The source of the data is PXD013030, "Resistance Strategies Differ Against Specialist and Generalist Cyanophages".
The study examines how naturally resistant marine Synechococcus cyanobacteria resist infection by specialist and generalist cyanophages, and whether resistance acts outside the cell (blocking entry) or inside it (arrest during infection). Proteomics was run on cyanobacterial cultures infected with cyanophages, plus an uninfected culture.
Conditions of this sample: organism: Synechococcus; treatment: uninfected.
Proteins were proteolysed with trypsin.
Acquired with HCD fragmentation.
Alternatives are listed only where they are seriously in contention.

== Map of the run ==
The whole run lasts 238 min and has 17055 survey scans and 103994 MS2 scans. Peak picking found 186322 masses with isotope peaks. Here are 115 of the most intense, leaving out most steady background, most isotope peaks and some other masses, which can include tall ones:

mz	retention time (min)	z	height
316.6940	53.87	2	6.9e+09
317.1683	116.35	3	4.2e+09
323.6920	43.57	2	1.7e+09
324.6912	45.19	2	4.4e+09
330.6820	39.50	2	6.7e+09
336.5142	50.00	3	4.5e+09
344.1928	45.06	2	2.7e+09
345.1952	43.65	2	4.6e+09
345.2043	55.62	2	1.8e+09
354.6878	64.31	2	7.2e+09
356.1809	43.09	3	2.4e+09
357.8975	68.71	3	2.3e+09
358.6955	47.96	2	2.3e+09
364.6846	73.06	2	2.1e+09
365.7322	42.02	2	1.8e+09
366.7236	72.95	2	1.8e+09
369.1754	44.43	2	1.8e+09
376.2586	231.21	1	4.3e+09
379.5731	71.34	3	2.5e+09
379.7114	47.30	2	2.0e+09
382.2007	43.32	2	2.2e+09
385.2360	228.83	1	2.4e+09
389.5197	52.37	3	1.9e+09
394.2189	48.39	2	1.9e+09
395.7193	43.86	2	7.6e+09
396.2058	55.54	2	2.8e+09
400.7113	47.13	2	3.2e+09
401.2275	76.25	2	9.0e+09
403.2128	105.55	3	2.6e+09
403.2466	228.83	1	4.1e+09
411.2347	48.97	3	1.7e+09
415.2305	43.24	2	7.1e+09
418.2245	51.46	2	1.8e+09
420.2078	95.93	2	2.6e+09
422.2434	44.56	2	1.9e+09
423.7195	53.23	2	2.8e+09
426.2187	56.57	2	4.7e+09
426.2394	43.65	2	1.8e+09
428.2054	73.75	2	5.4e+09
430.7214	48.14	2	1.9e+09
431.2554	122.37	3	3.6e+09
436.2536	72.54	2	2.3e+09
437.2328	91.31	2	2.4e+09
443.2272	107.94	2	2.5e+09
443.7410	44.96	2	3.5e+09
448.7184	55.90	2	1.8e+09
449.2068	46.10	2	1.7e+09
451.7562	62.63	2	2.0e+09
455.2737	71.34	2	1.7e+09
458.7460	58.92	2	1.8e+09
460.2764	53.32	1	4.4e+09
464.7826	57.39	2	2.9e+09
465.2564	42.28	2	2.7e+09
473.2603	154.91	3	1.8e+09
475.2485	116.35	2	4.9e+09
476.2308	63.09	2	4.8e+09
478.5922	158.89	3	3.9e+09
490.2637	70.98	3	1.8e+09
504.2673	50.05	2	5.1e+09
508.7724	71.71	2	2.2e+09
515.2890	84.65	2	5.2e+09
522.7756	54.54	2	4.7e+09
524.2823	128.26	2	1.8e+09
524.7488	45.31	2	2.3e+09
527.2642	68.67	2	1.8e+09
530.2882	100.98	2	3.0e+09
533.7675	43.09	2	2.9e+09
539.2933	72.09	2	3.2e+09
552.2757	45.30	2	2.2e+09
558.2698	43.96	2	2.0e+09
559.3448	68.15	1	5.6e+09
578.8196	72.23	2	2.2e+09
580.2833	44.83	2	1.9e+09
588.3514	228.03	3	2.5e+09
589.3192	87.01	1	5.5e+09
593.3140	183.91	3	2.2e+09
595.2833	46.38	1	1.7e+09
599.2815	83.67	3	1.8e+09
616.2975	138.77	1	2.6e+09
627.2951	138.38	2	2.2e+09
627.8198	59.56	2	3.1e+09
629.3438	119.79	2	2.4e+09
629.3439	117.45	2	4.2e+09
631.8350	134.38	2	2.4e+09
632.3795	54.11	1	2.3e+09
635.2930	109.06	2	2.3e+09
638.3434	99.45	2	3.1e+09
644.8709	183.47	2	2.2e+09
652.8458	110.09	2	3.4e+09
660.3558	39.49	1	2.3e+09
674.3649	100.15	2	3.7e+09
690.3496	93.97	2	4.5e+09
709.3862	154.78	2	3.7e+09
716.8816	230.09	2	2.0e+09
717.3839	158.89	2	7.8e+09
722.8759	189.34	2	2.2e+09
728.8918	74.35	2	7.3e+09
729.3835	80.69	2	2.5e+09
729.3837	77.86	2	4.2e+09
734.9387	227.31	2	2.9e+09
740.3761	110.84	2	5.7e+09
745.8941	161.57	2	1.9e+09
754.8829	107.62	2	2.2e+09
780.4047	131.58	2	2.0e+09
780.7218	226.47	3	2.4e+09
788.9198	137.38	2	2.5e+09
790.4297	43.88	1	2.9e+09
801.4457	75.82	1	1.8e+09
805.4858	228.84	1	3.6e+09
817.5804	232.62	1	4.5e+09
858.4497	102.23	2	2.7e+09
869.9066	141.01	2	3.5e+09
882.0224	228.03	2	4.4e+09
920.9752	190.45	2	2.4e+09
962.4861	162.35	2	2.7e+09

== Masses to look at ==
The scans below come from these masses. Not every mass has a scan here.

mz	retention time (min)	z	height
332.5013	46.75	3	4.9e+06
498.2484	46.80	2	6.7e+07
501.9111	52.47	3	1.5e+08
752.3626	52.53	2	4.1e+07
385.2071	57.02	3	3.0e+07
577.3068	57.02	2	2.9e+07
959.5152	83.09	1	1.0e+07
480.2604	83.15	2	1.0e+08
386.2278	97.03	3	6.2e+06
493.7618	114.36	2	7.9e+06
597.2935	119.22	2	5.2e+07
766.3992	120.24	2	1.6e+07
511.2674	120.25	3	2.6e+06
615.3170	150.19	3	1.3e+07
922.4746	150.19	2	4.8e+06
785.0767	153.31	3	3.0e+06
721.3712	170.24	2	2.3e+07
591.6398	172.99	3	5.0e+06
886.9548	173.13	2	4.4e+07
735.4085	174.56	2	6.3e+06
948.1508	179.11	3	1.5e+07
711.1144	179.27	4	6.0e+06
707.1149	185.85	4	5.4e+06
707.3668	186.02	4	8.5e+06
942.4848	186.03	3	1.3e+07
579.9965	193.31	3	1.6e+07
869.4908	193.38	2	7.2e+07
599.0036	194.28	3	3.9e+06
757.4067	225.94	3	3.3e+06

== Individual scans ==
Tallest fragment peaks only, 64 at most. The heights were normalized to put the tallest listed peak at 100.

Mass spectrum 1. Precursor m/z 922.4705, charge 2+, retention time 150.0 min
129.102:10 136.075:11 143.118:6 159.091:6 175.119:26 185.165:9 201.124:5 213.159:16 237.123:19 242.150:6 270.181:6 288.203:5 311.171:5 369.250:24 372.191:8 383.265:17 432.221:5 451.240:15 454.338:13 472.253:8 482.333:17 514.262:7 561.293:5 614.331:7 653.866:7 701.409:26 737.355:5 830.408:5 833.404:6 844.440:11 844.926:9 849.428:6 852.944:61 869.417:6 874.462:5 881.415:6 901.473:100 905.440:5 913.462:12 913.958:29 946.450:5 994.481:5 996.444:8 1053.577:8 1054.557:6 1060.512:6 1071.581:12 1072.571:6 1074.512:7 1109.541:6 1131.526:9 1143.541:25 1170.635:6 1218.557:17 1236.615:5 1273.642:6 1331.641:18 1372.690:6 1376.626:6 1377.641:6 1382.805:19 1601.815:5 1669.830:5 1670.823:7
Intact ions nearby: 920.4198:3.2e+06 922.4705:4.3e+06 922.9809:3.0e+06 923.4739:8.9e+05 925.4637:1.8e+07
Explained peaks:
- Imm-W, 159.091
- y1, 175.119
- y2, 288.203
- b4, 472.253
- y5, 701.409
- prec-H2O²⁺, 913.462
- prec-NH3²⁺, 913.958
- b11, 1143.541
- y12, 1372.690
- b15, 1669.830
- b15 isotope, 1670.823
Rank 1: SRVESGQAVNDLNWLR (prob. 0.90)

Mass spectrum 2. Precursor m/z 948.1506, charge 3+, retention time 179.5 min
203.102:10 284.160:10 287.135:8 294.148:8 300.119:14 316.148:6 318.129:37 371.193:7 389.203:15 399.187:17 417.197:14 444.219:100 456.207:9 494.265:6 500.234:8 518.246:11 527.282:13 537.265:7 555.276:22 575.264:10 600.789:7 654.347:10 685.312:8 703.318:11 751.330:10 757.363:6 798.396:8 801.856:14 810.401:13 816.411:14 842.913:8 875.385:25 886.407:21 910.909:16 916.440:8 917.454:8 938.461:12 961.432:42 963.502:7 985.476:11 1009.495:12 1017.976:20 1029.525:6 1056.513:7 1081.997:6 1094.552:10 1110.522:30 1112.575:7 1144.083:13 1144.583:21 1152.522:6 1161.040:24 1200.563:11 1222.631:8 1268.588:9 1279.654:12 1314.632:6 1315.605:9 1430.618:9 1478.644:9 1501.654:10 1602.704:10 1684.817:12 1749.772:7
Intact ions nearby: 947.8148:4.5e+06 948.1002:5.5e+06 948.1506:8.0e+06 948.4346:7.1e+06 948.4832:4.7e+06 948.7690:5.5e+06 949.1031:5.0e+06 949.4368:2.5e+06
Explained peaks:
- b3, 284.160
- internal AQS, 287.135
- y2, 294.148
- a4, 371.193
- b4, 399.187
- b5, 456.207
- y4, 494.265
- a6, 527.282
- b6-H2O, 537.265
- b6, 555.276
- b7, 654.347
- y7, 810.401
- y16²⁺, 842.913
- b9, 916.440
- y8, 938.461
- y18²⁺, 963.502
- y9, 1009.495
- b10, 1029.525
- y20²⁺, 1094.552
- y21²⁺, 1144.083
- y21²⁺ isotope, 1144.583
- y24²⁺, 1279.654
- y12, 1314.632
- y16, 1684.817
Rank 1: SPVDGVVFDLKPTATGFTAQSTQTVM[Oxidation]K isolated at M+1 (prob. 0.99)

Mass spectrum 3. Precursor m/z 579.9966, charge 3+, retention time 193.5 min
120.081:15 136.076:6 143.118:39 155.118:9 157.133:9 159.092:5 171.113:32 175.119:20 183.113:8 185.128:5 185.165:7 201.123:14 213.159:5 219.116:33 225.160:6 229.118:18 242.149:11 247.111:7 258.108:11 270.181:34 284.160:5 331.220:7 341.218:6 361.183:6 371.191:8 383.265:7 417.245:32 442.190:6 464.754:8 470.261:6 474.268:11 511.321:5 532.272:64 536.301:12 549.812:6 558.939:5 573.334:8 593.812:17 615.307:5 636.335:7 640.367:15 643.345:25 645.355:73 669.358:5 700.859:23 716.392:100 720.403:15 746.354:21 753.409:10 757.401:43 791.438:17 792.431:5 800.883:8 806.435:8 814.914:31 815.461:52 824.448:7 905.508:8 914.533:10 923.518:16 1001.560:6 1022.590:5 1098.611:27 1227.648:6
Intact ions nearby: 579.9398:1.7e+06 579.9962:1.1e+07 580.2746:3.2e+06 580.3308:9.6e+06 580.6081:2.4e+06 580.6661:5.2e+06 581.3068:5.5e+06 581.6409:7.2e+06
Explained peaks:
- a2, 143.118
- internal AL-CO, 157.133
- b2, 171.113
- y1, 175.119
- internal AL, 185.128
- internal IV-CO, 185.165
- internal LD-CO, 201.123
- internal IV, 213.159
- internal LD, 229.118
- internal LQ, 242.149
- internal QE, 258.108
- b3, 270.181
- internal PSV, 284.160
- internal VLQ, 341.218
- internal LQE, 371.191
- b4, 383.265
- y3, 417.245
- internal QEPS, 442.190
- internal VLQE, 470.261
- b5, 511.321
- y4, 532.272
- y10²⁺, 549.812
- b6, 640.367
- y5, 645.355
- y12-H2O²⁺, 669.358
- y6, 716.392
- b8-H2O, 806.435
- y7, 815.461
- b8, 824.448
- b9-H2O, 905.508
- y8, 914.533
- b9, 923.518
- y9, 1001.560
- b10, 1022.590
- y10, 1098.611
- y11, 1227.648
Rank 1: GIVLQEPSVVALDLER (prob. 0.99)

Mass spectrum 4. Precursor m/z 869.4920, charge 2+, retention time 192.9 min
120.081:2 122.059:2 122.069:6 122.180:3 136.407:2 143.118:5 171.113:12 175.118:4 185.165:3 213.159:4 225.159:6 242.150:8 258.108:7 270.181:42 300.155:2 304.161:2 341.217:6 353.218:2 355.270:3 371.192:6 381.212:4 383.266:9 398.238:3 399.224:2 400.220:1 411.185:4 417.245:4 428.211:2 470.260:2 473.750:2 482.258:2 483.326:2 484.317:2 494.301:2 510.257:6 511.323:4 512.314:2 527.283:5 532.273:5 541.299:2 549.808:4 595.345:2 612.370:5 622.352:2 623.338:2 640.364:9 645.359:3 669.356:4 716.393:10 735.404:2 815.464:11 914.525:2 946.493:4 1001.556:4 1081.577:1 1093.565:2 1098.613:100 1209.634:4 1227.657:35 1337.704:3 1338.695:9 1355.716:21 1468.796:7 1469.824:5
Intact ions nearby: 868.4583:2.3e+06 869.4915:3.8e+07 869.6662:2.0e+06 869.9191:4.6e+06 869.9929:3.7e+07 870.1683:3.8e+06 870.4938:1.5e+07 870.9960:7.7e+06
Same neutral mass as scan 3, in a different charge state. Shared peaks include scan 3's y5, y6, y7, y8, y9, y10, y10²⁺ and y11.
Explained peaks:
- a2, 143.118
- b2, 171.113
- y1, 175.118
- internal IV-CO, 185.165
- internal IV, 213.159
- internal LQ, 242.150
- internal QE, 258.108
- b3, 270.181
- internal ALD, 300.155
- y2, 304.161
- internal VLQ, 341.217
- a4, 355.270
- internal LQE, 371.192
- b4, 383.266
- internal VALD, 399.224
- y3-NH3, 400.220
- y3, 417.245
- internal VLQE, 470.260
- a5, 483.326
- b5-NH3, 494.301
- b5, 511.323
- y4, 532.273
- y10-NH3²⁺, 541.299
- y10²⁺, 549.808
- a6, 612.370
- b6-H2O, 622.352
- b6-NH3, 623.338
- b6, 640.364
- y5, 645.359
- y12-H2O²⁺, 669.356
- y6, 716.393
- y7, 815.464
- y8, 914.525
- y9, 1001.556
- y10, 1098.613
- y11-H2O, 1209.634
- y11, 1227.657
- y12-H2O, 1337.704
- y12-NH3, 1338.695
- y12, 1355.716
- y13, 1468.796
Rank 1: GIVLQEPSVVALDLER (prob. 0.99)

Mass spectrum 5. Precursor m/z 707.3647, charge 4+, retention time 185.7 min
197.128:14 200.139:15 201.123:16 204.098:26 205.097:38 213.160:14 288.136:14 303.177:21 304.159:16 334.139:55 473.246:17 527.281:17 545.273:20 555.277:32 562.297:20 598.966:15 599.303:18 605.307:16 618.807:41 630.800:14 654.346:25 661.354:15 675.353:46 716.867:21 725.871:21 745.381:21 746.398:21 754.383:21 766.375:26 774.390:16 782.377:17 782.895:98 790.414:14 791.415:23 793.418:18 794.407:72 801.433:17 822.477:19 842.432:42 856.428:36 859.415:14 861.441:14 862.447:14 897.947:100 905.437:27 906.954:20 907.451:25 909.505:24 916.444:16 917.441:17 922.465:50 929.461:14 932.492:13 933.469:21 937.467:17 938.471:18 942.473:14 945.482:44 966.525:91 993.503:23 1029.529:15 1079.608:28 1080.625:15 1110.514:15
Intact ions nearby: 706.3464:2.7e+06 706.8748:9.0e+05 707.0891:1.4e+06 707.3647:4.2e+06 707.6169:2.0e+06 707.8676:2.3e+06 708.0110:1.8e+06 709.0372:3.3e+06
Explained peaks:
- a6, 527.281
- b6, 555.277
- b7, 654.346
- y7, 794.407
- y8-NH3, 905.437
- b9, 916.444
- b9 isotope, 917.441
- y8, 922.465
- y9, 993.503
- b10, 1029.529
Rank 1: SPVDGVVFDLKPTATGFTAQSTQTVMK isolated at M+1 (prob. 0.90)

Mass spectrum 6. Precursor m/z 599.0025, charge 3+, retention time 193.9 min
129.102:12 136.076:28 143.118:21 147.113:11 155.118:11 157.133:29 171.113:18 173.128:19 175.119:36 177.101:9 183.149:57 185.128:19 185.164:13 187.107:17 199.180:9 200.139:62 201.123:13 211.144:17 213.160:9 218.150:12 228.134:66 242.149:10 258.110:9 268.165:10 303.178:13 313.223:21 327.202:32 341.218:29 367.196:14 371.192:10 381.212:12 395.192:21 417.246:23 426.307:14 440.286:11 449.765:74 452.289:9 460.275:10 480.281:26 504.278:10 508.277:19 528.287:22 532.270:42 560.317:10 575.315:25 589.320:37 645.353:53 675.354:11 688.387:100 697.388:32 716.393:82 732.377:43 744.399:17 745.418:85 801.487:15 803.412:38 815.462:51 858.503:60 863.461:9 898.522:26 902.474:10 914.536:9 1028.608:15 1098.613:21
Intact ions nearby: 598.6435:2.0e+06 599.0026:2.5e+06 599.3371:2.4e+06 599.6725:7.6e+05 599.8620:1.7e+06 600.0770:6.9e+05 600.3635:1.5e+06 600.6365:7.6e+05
Against scan 4, the neutral mass is about 57.02 Da heavier. The peaks in common include scan 4's y1, y3, y4, y5, y6, y7, y8 and y10. Shifted by that mass: scan 4's b2 to 228.134, b3 to 327.202, b4 to 440.286, b6 to 697.388.
Explained peaks:
- y1, 175.119
- a2, 200.139
- b2, 228.134
- b3, 327.202
- internal VLQ, 341.218
- internal LQE, 371.192
- y3, 417.246
- b4, 440.286
- y4, 532.270
- y5, 645.353
- b6, 697.388
- y6, 716.393
- y7, 815.462
- b8-H2O, 863.461
- y8, 914.536
- y10, 1098.613
Rank 1: [Carbamidomethyl]-GIVLQEPSVVALDLER (prob. 0.65)

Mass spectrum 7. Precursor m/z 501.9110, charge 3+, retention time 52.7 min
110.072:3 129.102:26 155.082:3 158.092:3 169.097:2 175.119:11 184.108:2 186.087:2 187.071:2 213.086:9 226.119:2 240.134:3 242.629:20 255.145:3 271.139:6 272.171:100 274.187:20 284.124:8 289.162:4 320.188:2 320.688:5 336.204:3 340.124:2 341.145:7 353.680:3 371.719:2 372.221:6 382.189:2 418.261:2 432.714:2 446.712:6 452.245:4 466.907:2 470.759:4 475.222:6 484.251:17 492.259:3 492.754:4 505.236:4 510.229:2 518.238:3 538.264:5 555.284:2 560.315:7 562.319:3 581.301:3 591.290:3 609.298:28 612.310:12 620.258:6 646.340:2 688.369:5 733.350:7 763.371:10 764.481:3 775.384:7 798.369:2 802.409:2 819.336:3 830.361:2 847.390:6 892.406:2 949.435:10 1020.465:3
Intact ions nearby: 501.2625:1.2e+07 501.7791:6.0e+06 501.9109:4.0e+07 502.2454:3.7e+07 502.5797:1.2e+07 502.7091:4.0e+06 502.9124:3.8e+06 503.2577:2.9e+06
Explained peaks:
- Imm-H, 110.072
- internal PG, 155.082
- y1-NH3, 158.092
- internal AP, 169.097
- y1, 175.119
- internal DA, 187.071
- internal PD, 213.086
- internal APG, 226.119
- y4²⁺, 242.629
- y2-NH3, 255.145
- y2, 272.171
- internal DAP, 284.124
- b3, 336.204
- internal HSD, 340.124
- internal DAPG, 341.145
- b7²⁺, 353.680
- b8²⁺, 382.189
- b9²⁺, 446.712
- b10²⁺, 475.222
- y4, 484.251
- b5, 538.264
- y5, 555.284
- a6, 581.301
- b6-H2O, 591.290
- b6, 609.298
- y6, 612.310
- b8, 763.371
- y8, 798.369
- b9, 892.406
- b10, 949.435
- b11, 1020.465
Rank 1: VVHSDAPGEGAPDPR (prob. 0.99)

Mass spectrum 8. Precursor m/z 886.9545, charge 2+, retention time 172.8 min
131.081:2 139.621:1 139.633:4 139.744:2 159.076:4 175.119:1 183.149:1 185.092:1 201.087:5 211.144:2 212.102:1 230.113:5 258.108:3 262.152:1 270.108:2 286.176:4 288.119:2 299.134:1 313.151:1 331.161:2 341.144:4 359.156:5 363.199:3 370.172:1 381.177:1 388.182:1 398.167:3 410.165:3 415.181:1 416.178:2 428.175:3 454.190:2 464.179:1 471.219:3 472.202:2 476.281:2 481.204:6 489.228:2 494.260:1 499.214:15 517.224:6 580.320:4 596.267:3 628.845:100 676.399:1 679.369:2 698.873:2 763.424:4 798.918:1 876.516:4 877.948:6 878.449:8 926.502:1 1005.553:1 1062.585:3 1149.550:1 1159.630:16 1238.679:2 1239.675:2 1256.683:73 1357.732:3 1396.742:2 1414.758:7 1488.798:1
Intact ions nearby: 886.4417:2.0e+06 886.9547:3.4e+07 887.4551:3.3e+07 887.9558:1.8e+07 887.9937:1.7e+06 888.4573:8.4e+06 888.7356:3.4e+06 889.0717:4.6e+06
Explained peaks:
- a2, 131.081
- b2, 159.076
- y1, 175.119
- internal AE, 201.087
- b3-H2O, 212.102
- b3, 230.113
- internal AEG, 258.108
- y2, 262.152
- internal EGT-H2O, 270.108
- internal EGT, 288.119
- a4, 331.161
- b4-H2O, 341.144
- b4, 359.156
- y3, 363.199
- internal PPGE, 381.177
- a5, 388.182
- b5-H2O, 398.167
- b5, 416.178
- y4, 476.281
- a6, 489.228
- internal PPGEL, 494.260
- b6-H2O, 499.214
- b6, 517.224
- y11²⁺, 580.320
- b7-H2O, 596.267
- y12²⁺, 628.845
- y6, 676.399
- y13²⁺, 679.369
- y14-H2O²⁺, 698.873
- y7, 763.424
- y16-H2O²⁺, 798.918
- y8, 876.516
- prec-H2O²⁺, 877.948
- prec-NH3²⁺, 878.449
- y9, 1005.553
- y10, 1062.585
- y11, 1159.630
- y12-H2O, 1238.679
- y12-H2O isotope, 1239.675
- y12, 1256.683
- y13, 1357.732
- y14-H2O, 1396.742
- y14, 1414.758
Rank 1: SAAEGTPPGELSSLLTSR (prob. 0.99)

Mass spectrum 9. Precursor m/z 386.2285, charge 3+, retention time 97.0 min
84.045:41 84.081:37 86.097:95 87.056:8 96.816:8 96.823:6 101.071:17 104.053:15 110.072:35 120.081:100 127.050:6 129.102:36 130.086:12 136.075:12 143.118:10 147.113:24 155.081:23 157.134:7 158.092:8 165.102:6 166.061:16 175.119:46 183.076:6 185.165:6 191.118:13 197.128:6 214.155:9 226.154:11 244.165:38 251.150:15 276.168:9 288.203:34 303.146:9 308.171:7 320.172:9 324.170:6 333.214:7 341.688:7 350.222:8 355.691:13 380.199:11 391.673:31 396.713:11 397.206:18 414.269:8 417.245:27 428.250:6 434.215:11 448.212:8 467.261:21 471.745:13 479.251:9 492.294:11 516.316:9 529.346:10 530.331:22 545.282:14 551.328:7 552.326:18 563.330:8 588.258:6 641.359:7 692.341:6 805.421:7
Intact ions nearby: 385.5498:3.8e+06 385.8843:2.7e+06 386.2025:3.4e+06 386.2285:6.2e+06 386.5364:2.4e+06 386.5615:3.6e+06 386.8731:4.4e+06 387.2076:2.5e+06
Explained peaks:
- Imm-E-H2O, 84.045
- Imm-K-NH3, 84.081
- Imm-L/I, 86.097
- Imm-Q, 101.071
- y1-NH3, 158.092
- y1, 175.119
- y2, 288.203
- y3, 417.245
- b4, 428.250
- y4, 530.331
- y5-NH3, 641.359
Rank 1: AKLDAQLEIR (prob. 0.98)

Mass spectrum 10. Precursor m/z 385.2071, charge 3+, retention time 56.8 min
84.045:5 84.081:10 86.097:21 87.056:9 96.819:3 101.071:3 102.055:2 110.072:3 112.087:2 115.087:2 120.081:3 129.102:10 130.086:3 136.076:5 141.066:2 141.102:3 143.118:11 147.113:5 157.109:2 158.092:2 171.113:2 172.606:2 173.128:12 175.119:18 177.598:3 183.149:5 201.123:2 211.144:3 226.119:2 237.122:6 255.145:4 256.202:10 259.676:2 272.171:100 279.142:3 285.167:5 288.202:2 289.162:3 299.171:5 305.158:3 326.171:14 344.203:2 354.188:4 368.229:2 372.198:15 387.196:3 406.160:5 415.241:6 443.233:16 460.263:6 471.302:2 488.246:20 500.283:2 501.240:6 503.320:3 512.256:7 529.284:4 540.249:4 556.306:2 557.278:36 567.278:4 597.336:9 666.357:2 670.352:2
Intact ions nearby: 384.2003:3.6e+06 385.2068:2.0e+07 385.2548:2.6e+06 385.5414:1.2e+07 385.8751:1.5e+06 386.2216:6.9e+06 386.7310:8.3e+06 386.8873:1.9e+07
Explained peaks:
- Imm-Q-NH3, 84.045
- Imm-L/I, 86.097
- Imm-N, 87.056
- Imm-Q, 101.071
- Imm-R-NH3, 112.087
- y1-H2O, 157.109
- y1-NH3, 158.092
- y1, 175.119
- b3-H2O²⁺, 177.598
- internal PL-CO, 183.149
- internal PL, 211.144
- y2-NH3, 255.145
- y2, 272.171
- b5²⁺, 279.142
- b2, 285.167
- y5²⁺, 299.171
- internal PLD, 326.171
- a3, 344.203
- b3-H2O, 354.188
- b3, 372.198
- y3, 387.196
- a4, 415.241
- b4, 443.233
- y4, 500.283
- a5, 529.284
- b5-NH3, 540.249
- b5, 557.278
- y5, 597.336
Rank 1: RQSANPLDPR (prob. 0.99)

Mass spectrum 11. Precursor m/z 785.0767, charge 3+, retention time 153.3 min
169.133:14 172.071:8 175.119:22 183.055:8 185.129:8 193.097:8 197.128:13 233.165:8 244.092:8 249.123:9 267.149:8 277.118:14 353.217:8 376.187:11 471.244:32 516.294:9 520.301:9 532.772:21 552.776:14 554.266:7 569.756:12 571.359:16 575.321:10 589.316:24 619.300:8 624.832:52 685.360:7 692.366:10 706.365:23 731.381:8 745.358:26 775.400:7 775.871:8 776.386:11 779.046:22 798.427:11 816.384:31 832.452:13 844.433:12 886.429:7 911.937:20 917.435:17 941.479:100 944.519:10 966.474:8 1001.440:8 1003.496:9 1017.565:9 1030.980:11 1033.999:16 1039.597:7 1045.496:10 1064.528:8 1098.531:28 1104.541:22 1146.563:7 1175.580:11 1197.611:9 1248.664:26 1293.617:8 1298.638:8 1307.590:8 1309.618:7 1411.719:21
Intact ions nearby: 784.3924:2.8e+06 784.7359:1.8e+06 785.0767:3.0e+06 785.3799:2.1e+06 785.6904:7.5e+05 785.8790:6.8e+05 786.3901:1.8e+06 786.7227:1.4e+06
Explained peaks:
- internal PV-CO, 169.133
- internal GN, 172.071
- y1, 175.119
- internal LA, 185.129
- internal PV, 197.128
- b4-NH3, 353.217
- y9²⁺, 471.244
- y5, 516.294
- b10²⁺, 532.772
- y10²⁺, 552.776
- b11²⁺, 589.316
- b12²⁺, 624.832
- b13²⁺, 706.365
- y7, 745.358
- y8, 844.433
- y9, 941.479
- b10, 1064.528
- y10, 1104.541
- y11, 1175.580
- b12, 1248.664
- b13, 1411.719
Rank 1: KAGLEHGLEELAYPVNDVAGNR isolated at M+1 (prob. 0.90)

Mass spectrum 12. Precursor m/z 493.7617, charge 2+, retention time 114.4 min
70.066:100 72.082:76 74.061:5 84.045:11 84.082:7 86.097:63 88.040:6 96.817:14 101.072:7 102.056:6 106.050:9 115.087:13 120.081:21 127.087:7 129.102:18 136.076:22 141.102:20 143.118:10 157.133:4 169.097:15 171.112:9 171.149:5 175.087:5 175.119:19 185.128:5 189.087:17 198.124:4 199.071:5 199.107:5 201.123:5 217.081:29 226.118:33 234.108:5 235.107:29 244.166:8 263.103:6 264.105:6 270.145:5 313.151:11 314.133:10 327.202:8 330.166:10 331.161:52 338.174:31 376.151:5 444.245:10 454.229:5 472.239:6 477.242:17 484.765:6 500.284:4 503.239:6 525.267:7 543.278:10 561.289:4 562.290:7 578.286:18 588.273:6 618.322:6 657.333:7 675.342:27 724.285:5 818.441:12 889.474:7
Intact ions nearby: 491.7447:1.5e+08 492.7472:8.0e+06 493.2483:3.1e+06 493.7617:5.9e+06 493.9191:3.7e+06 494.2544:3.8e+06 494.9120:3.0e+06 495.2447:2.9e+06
Explained peaks:
- Imm-P, 70.066
- Imm-E-H2O, 84.045
- Imm-L/I, 86.097
- y1-H2O, 88.040
- Imm-Q, 101.072
- Imm-E, 102.056
- y1, 106.050
- a2, 189.087
- b2-H2O, 199.071
- b2, 217.081
- y2, 234.108
- y3-H2O, 313.151
- y3-NH3, 314.133
- internal LAAA, 327.202
- b3, 330.166
- y3, 331.161
- y4, 444.245
- b5-H2O, 454.229
- b5, 472.239
- b6-H2O, 525.267
- b6, 543.278
Rank 1: SELAAALPQS (prob. 0.99)

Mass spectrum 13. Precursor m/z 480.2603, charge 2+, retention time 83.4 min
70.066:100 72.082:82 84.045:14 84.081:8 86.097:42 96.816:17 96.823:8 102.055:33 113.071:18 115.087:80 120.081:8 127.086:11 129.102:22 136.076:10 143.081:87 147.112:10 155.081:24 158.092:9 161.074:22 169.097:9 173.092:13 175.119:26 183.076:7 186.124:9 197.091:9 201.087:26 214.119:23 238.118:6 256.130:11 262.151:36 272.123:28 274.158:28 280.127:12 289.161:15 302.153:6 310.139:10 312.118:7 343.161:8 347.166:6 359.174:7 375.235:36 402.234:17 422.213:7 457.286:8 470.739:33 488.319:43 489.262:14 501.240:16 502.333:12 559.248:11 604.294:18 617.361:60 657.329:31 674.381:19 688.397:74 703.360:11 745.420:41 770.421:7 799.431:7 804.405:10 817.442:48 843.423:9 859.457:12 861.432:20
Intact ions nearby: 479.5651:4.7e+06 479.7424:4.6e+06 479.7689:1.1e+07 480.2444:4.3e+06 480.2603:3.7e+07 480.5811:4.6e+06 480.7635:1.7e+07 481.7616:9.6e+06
Explained peaks:
- Imm-E-H2O, 84.045
- Imm-L/I, 86.097
- Imm-E, 102.055
- a2, 115.087
- b2, 143.081
- y1-NH3, 158.092
- y1, 175.119
- y2, 262.151
- b3, 272.123
- b4, 343.161
- y3, 375.235
- y4, 488.319
- y5, 617.361
- y6, 688.397
- y7-H2O, 799.431
- y7, 817.442
Rank 1: AAEAELLSR (prob. 0.99)

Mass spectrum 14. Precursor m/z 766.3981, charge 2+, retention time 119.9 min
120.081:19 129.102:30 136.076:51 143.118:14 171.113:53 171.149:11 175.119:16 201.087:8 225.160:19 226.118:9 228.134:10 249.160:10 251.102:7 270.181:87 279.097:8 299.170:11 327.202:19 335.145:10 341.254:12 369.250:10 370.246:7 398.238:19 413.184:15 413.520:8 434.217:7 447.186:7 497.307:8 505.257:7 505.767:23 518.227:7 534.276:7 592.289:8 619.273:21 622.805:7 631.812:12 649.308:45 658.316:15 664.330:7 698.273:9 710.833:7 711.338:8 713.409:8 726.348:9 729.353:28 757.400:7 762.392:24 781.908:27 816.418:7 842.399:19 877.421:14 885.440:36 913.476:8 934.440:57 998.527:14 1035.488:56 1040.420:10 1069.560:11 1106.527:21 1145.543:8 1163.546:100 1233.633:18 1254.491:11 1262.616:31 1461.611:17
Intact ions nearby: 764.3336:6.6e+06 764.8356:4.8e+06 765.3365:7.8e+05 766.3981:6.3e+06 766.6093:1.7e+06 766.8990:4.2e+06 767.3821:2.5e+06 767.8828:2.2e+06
Explained peaks:
- a2, 143.118
- b2, 171.113
- y1, 175.119
- internal VGA, 228.134
- b3, 270.181
- internal AVVG, 327.202
- y2, 335.145
- a4, 341.254
- b4, 369.250
- y3, 434.217
- b6, 497.307
- y4, 505.257
- y5, 592.289
- y13-H2O²⁺, 622.805
- y13²⁺, 631.812
- y6, 649.308
- y7, 762.392
- y8, 877.421
- y9, 934.440
- y10, 1035.488
- y11, 1106.527
- y12-H2O, 1145.543
- y12, 1163.546
- y13, 1262.616
Rank 1: VAVVGATGDIGSAVC[Carbamidomethyl]R (prob. 0.99)

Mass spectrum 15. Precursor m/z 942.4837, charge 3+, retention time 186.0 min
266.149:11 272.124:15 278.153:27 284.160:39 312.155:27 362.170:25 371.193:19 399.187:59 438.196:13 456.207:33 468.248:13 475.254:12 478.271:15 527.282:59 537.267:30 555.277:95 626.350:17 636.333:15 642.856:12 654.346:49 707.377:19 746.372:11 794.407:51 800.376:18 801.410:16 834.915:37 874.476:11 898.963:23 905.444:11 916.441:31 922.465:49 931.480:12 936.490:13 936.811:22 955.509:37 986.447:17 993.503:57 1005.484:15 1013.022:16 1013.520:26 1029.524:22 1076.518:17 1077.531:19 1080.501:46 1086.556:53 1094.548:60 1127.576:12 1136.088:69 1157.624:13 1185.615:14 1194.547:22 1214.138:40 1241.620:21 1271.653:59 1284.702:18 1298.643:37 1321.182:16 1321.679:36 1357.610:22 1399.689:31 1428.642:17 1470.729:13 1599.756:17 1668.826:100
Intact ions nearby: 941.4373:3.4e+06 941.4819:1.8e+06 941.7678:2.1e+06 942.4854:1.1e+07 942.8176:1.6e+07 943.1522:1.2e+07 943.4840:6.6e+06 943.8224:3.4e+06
Explained peaks:
- b3-H2O, 266.149
- internal VDG, 272.124
- y2, 278.153
- b3, 284.160
- internal PVD, 312.155
- internal VFD, 362.170
- a4, 371.193
- b4, 399.187
- b5-H2O, 438.196
- b5, 456.207
- internal PVDGV, 468.248
- internal VFDL, 475.254
- y4, 478.271
- a6, 527.282
- b6-H2O, 537.267
- b6, 555.277
- a7, 626.350
- b7-H2O, 636.333
- b7, 654.346
- y6, 707.377
- y7, 794.407
- b8, 801.410
- y16²⁺, 834.915
- y17²⁺, 898.963
- y8-NH3, 905.444
- b9, 916.441
- y8, 922.465
- prec-H2O³⁺, 936.490
- prec-NH3³⁺, 936.811
- y18²⁺, 955.509
- y9, 993.503
- y19²⁺, 1013.022
- y19²⁺ isotope, 1013.520
- b10, 1029.524
- y10-NH3, 1077.531
- y20²⁺, 1086.556
- y10, 1094.548
- y21-NH3²⁺, 1127.576
- y21²⁺, 1136.088
- b11, 1157.624
- y22²⁺, 1185.615
- y23²⁺, 1214.138
- y11, 1241.620
- y24²⁺, 1271.653
- y12, 1298.643
- y25²⁺, 1321.182
- y25²⁺ isotope, 1321.679
- y13, 1399.689
- y14, 1470.729
- y16, 1668.826
Rank 1: SPVDGVVFDLKPTATGFTAQSTQTVMK (prob. 0.99)

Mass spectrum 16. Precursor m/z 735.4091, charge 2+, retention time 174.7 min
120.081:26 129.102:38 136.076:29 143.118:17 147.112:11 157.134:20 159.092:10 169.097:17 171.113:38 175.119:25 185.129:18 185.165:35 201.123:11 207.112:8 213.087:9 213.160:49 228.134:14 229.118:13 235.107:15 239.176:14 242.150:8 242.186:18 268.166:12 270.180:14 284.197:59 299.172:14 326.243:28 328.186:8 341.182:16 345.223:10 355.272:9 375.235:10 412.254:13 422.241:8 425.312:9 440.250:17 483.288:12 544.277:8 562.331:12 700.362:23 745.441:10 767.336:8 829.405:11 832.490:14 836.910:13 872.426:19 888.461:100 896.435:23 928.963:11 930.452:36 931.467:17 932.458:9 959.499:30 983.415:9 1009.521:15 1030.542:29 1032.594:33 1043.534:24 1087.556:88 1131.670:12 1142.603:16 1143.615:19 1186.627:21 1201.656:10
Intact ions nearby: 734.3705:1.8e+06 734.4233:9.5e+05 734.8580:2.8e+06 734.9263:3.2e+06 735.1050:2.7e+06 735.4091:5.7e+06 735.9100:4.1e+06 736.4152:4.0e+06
Explained peaks:
- a2, 143.118
- b2, 171.113
- y1, 175.119
- internal VGA, 228.134
- internal PAV, 268.166
- internal LVG, 270.180
- b3, 284.197
- internal VGAA, 299.172
- y3, 375.235
- y11²⁺, 544.277
- y8, 888.461
- y9, 959.499
- y10, 1030.542
- y11, 1087.556
- y12, 1186.627
Rank 1: VALVGAAPAVMDSLR (prob. 0.99)

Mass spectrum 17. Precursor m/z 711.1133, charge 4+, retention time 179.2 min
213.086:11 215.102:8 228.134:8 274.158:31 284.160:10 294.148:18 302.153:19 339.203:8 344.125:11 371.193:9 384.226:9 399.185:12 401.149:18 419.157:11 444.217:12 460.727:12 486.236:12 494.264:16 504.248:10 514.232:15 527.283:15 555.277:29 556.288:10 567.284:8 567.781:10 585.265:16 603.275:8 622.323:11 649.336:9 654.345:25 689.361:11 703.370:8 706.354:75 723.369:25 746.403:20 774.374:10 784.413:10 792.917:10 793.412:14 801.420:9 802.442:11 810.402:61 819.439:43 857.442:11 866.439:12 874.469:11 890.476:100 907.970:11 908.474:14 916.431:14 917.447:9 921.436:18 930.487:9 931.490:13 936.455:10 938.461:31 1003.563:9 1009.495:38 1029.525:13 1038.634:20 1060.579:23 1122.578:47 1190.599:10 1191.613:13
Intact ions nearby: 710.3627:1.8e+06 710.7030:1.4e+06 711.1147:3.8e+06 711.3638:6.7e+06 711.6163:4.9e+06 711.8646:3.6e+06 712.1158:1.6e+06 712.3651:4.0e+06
Against scan 15, this peptide measures about 15.99 Da heavier. The peaks in common include scan 15's b3, b4, b6, b7, b8 and b10. Moved by the same mass: scan 15's y2 to 294.148, y4 to 494.264, y6 to 723.369, y7 to 810.402, y8 to 938.461.
Explained peaks:
- internal VD, 215.102
- b3, 284.160
- y2, 294.148
- a4, 371.193
- b4, 399.185
- y8-H2O²⁺, 460.727
- y4, 494.264
- a6, 527.283
- b6, 555.277
- y5, 622.323
- b7, 654.345
- y6, 723.369
- y7-CH4SO, 746.403
- b16²⁺, 792.917
- b16²⁺ isotope, 793.412
- b8, 801.420
- y7, 810.402
- b17-H2O²⁺, 857.442
- b18-H2O²⁺, 907.970
- b18-H2O²⁺ isotope, 908.474
- y8-NH3, 921.436
- y8, 938.461
- y9, 1009.495
- b10, 1029.525
Rank 1: SPVDGVVFDLKPTATGFTAQSTQTVM[Oxidation]K (prob. 0.99)

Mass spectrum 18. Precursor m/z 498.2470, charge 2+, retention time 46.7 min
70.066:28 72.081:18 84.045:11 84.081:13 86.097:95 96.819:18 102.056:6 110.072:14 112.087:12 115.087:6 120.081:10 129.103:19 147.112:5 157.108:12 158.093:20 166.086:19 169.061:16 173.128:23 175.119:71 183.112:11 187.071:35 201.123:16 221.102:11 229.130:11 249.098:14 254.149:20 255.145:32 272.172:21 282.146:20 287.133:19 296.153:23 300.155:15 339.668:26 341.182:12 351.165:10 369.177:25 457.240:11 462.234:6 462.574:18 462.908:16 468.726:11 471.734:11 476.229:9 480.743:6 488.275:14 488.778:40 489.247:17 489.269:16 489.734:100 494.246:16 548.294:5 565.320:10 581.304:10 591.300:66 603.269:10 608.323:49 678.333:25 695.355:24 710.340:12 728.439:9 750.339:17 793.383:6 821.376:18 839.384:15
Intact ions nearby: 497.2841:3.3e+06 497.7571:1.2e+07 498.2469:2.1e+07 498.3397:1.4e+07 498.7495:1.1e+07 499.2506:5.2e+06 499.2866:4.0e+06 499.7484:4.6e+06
Explained peaks:
- Imm-E-H2O, 84.045
- Imm-E, 102.056
- Imm-R-NH3, 112.087
- Imm-F, 120.081
- y1-H2O, 157.108
- y1-NH3, 158.093
- y1, 175.119
- y2-NH3, 229.130
- y5-H2O²⁺, 282.146
- prec-H2O²⁺, 489.247
- prec-NH3²⁺, 489.734
- y5, 581.304
- b5, 603.269
- y6, 710.340
- b6, 750.339
- a7, 793.383
- b7, 821.376
- y7, 839.384
Rank 1: REETSFAR (prob. 0.99)

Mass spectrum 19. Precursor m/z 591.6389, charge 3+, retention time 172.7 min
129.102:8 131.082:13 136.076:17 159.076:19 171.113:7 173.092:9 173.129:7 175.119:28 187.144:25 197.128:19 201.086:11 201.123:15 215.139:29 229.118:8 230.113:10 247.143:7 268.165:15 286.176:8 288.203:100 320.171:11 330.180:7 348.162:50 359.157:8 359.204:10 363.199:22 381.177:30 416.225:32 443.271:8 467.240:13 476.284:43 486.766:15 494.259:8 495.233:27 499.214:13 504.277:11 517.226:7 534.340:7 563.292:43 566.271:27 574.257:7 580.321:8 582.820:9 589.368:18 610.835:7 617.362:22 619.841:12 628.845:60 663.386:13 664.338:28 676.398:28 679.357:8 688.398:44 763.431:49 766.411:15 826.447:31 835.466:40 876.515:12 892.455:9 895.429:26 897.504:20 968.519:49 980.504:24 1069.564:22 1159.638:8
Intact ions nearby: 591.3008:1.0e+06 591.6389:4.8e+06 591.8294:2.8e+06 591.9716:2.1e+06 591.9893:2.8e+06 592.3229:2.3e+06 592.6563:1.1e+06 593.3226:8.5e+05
The same neutral mass as scan 8, in a different charge state and at about the same time. The peaks in common include scan 8's y3, y4, y6, y7, y8, y11, y11²⁺ and y12²⁺.
Explained peaks:
- a2, 131.082
- b2, 159.076
- y1, 175.119
- b3, 230.113
- b4, 359.157
- y3, 363.199
- internal PPGE, 381.177
- y4, 476.284
- internal PPGEL, 494.259
- b6-H2O, 499.214
- b6, 517.226
- y11²⁺, 580.321
- y5, 589.368
- y12-H2O²⁺, 619.841
- y12²⁺, 628.845
- y6, 676.398
- y7, 763.431
- y8, 876.515
- y11, 1159.638
Rank 1: SAAEGTPPGELSSLLTSR (prob. 0.99)

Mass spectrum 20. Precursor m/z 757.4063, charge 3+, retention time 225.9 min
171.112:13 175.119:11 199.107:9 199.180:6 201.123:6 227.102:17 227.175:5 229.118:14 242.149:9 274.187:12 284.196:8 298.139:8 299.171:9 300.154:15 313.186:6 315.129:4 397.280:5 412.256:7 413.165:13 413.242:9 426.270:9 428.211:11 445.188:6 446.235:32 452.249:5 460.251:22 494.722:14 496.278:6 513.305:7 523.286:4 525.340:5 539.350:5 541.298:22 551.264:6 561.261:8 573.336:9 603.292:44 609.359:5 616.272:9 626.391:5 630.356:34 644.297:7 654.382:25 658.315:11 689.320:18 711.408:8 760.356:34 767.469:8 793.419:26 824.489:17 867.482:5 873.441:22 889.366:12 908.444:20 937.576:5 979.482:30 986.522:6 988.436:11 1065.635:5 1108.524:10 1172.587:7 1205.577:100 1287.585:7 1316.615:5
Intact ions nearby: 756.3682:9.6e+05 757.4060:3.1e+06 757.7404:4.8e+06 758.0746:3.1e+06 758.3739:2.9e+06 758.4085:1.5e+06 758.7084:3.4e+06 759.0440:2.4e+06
Explained peaks:
- internal GL, 171.112
- y1, 175.119
- internal PE-CO, 199.107
- internal LL-CO, 199.180
- a2, 201.123
- internal PE, 227.102
- internal LL, 227.175
- b2, 229.118
- internal LQ, 242.149
- y2, 274.187
- internal GLL, 284.196
- internal PEA, 298.139
- internal GLQ, 299.171
- b3, 300.154
- internal AAGL, 313.186
- internal DAAG, 315.129
- internal GLLI, 397.280
- internal IGLQ, 412.256
- internal PEAD, 413.165
- b5, 428.211
- y4, 460.251
- a6, 513.305
- b6-H2O, 523.286
- b6, 541.298
- y5, 573.336
- y11²⁺, 603.292
- y6, 630.356
- b7, 654.382
- y12-H2O²⁺, 658.315
- b8, 767.469
- y7, 793.419
- b9, 824.489
- y8, 908.444
- b10, 937.576
- y9, 979.482
- b11, 1065.635
- y10, 1108.524
- y11, 1205.577
- y12-NH3, 1316.615
Rank 1: LDAAGLLIGLQPEADYGLGEVR (prob. 0.99)
Likely interfering peptide: IC[Carbamidomethyl]DQVSDAVLDALLAQDPSSR (3+), giving y4 446.235, y5 561.261, b5 616.272, y6 689.320, y7 760.356, y8 873.441, b8 889.366, y9 986.522, b9 988.436, y11 1172.587, b12 1287.585

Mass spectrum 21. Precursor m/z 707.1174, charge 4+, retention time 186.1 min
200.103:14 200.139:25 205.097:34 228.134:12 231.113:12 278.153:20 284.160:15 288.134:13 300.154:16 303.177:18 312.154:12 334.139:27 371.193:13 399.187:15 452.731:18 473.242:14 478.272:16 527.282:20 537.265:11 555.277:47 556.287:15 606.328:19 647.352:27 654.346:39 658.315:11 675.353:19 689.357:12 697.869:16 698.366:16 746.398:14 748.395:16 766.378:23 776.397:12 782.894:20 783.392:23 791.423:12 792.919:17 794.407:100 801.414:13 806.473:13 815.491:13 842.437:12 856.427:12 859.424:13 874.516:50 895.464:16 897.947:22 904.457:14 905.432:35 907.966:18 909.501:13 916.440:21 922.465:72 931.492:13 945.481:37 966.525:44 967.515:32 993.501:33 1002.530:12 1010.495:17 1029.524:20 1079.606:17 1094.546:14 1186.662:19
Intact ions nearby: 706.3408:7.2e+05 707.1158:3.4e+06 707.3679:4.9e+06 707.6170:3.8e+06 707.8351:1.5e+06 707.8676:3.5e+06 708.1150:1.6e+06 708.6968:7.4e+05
Same neutral mass as scan 15, at another charge and at about the same time. Recurring here: scan 15's b9, b10, y2, y4, y7, y8, y9 and y10.
Explained peaks:
- internal AQ, 200.103
- internal GF, 205.097
- y2, 278.153
- b3, 284.160
- internal PVD, 312.154
- a4, 371.193
- b4, 399.187
- y8-H2O²⁺, 452.731
- y4, 478.272
- a6, 527.282
- b6-H2O, 537.265
- b6, 555.277
- y5, 606.328
- b7, 654.346
- y7-H2O, 776.397
- b16²⁺, 792.919
- y7, 794.407
- b8, 801.414
- y8-H2O, 904.457
- y8-NH3, 905.432
- b18-H2O²⁺, 907.966
- b9, 916.440
- y8, 922.465
- y9, 993.501
- b10, 1029.524
- y10, 1094.546
Rank 1: SPVDGVVFDLKPTATGFTAQSTQTVMK (prob. 0.99)

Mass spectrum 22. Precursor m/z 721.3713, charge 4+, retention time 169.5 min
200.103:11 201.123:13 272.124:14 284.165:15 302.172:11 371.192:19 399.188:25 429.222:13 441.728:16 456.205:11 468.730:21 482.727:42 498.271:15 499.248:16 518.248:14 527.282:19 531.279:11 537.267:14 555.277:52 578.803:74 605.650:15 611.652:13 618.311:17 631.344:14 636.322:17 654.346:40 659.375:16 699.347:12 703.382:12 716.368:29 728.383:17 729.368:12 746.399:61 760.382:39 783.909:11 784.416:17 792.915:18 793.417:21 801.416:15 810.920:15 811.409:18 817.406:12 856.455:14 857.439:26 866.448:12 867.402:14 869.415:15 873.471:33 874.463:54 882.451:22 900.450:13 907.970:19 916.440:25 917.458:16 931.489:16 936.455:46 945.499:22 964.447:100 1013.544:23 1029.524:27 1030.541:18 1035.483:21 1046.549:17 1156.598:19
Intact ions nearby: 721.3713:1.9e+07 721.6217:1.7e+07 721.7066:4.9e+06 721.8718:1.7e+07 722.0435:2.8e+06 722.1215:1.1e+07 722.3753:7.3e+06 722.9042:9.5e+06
Explained peaks:
- internal VDG, 272.124
- b3, 284.165
- a4, 371.192
- b4, 399.188
- b5, 456.205
- a6, 527.282
- b6-H2O, 537.267
- b6, 555.277
- b7, 654.346
- b16-H2O²⁺, 783.909
- b16-H2O²⁺ isotope, 784.416
- b16²⁺, 792.915
- b16²⁺ isotope, 793.417
- b8, 801.416
- b17-H2O²⁺, 857.439
- b17²⁺, 866.448
- b18-H2O²⁺, 907.970
- b9, 916.440
- b10, 1029.524
Rank 1: SPVDGVVFDLKPTATGFTAQSTQTVM[Carbamidomethyl]K (prob. 0.15); or SPVDGVVFDLK[Carbamidomethyl]PTATGFTAQSTQTVMK (prob. 0.15)
The fragments leave the site open.

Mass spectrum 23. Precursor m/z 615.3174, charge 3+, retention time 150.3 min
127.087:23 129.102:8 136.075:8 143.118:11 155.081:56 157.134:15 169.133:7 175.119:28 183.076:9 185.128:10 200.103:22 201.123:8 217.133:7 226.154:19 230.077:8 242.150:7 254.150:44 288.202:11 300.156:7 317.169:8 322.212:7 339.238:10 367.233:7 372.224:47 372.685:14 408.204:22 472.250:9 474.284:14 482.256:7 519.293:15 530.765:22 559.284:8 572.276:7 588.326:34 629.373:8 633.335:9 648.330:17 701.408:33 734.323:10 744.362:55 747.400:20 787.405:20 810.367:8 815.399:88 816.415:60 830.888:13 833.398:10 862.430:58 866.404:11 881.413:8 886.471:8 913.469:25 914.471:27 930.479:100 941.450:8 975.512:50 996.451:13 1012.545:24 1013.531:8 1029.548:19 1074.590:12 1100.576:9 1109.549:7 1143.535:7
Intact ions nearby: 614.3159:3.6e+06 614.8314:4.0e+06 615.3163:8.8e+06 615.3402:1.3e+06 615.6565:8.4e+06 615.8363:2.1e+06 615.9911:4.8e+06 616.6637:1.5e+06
The same neutral mass as scan 1, in a different charge state and at about the same time. The peaks in common include that scan's b4, b11, y1, y2 and y5.
Explained peaks:
- y1, 175.119
- y2, 288.202
- b7²⁺, 372.685
- b8²⁺, 408.204
- b4, 472.250
- y3, 474.284
- b5, 559.284
- b11²⁺, 572.276
- y4, 588.326
- y5, 701.408
- b7, 744.362
- a8, 787.405
- b8, 815.399
- a9, 886.471
- b9, 914.471
- y7, 930.479
- y8, 1029.548
- y9, 1100.576
- b11, 1143.535
Rank 1: SRVESGQAVNDLNWLR (prob. 0.99)

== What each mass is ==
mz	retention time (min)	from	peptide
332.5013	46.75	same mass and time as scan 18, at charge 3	REETSFAR
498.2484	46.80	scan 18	REETSFAR
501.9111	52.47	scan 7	VVHSDAPGEGAPDPR
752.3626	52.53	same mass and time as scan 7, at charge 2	VVHSDAPGEGAPDPR
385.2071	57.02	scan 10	RQSANPLDPR
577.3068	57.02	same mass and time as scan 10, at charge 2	RQSANPLDPR
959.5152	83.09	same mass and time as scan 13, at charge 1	AAEAELLSR
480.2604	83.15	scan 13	AAEAELLSR
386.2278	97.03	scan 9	AKLDAQLEIR
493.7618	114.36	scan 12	SELAAALPQS
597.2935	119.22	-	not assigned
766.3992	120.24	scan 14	VAVVGATGDIGSAVC[Carbamidomethyl]R
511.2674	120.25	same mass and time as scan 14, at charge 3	VAVVGATGDIGSAVC[Carbamidomethyl]R
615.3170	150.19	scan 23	SRVESGQAVNDLNWLR
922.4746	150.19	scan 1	SRVESGQAVNDLNWLR
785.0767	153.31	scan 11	KAGLEHGLEELAYPVNDVAGNR isolated at M+1
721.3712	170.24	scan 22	SPVDGVVFDLKPTATGFTAQSTQTVM[Carbamidomethyl]K (only a guess)
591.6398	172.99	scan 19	SAAEGTPPGELSSLLTSR
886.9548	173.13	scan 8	SAAEGTPPGELSSLLTSR
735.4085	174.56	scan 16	VALVGAAPAVMDSLR
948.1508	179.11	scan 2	SPVDGVVFDLKPTATGFTAQSTQTVM[Oxidation]K isolated at M+1
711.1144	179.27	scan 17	SPVDGVVFDLKPTATGFTAQSTQTVM[Oxidation]K
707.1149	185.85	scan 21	SPVDGVVFDLKPTATGFTAQSTQTVMK
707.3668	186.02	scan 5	SPVDGVVFDLKPTATGFTAQSTQTVMK isolated at M+1
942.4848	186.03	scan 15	SPVDGVVFDLKPTATGFTAQSTQTVMK
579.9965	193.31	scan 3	GIVLQEPSVVALDLER
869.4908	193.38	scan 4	GIVLQEPSVVALDLER
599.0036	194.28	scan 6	[Carbamidomethyl]-GIVLQEPSVVALDLER (uncertain)
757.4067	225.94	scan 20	LDAAGLLIGLQPEADYGLGEVR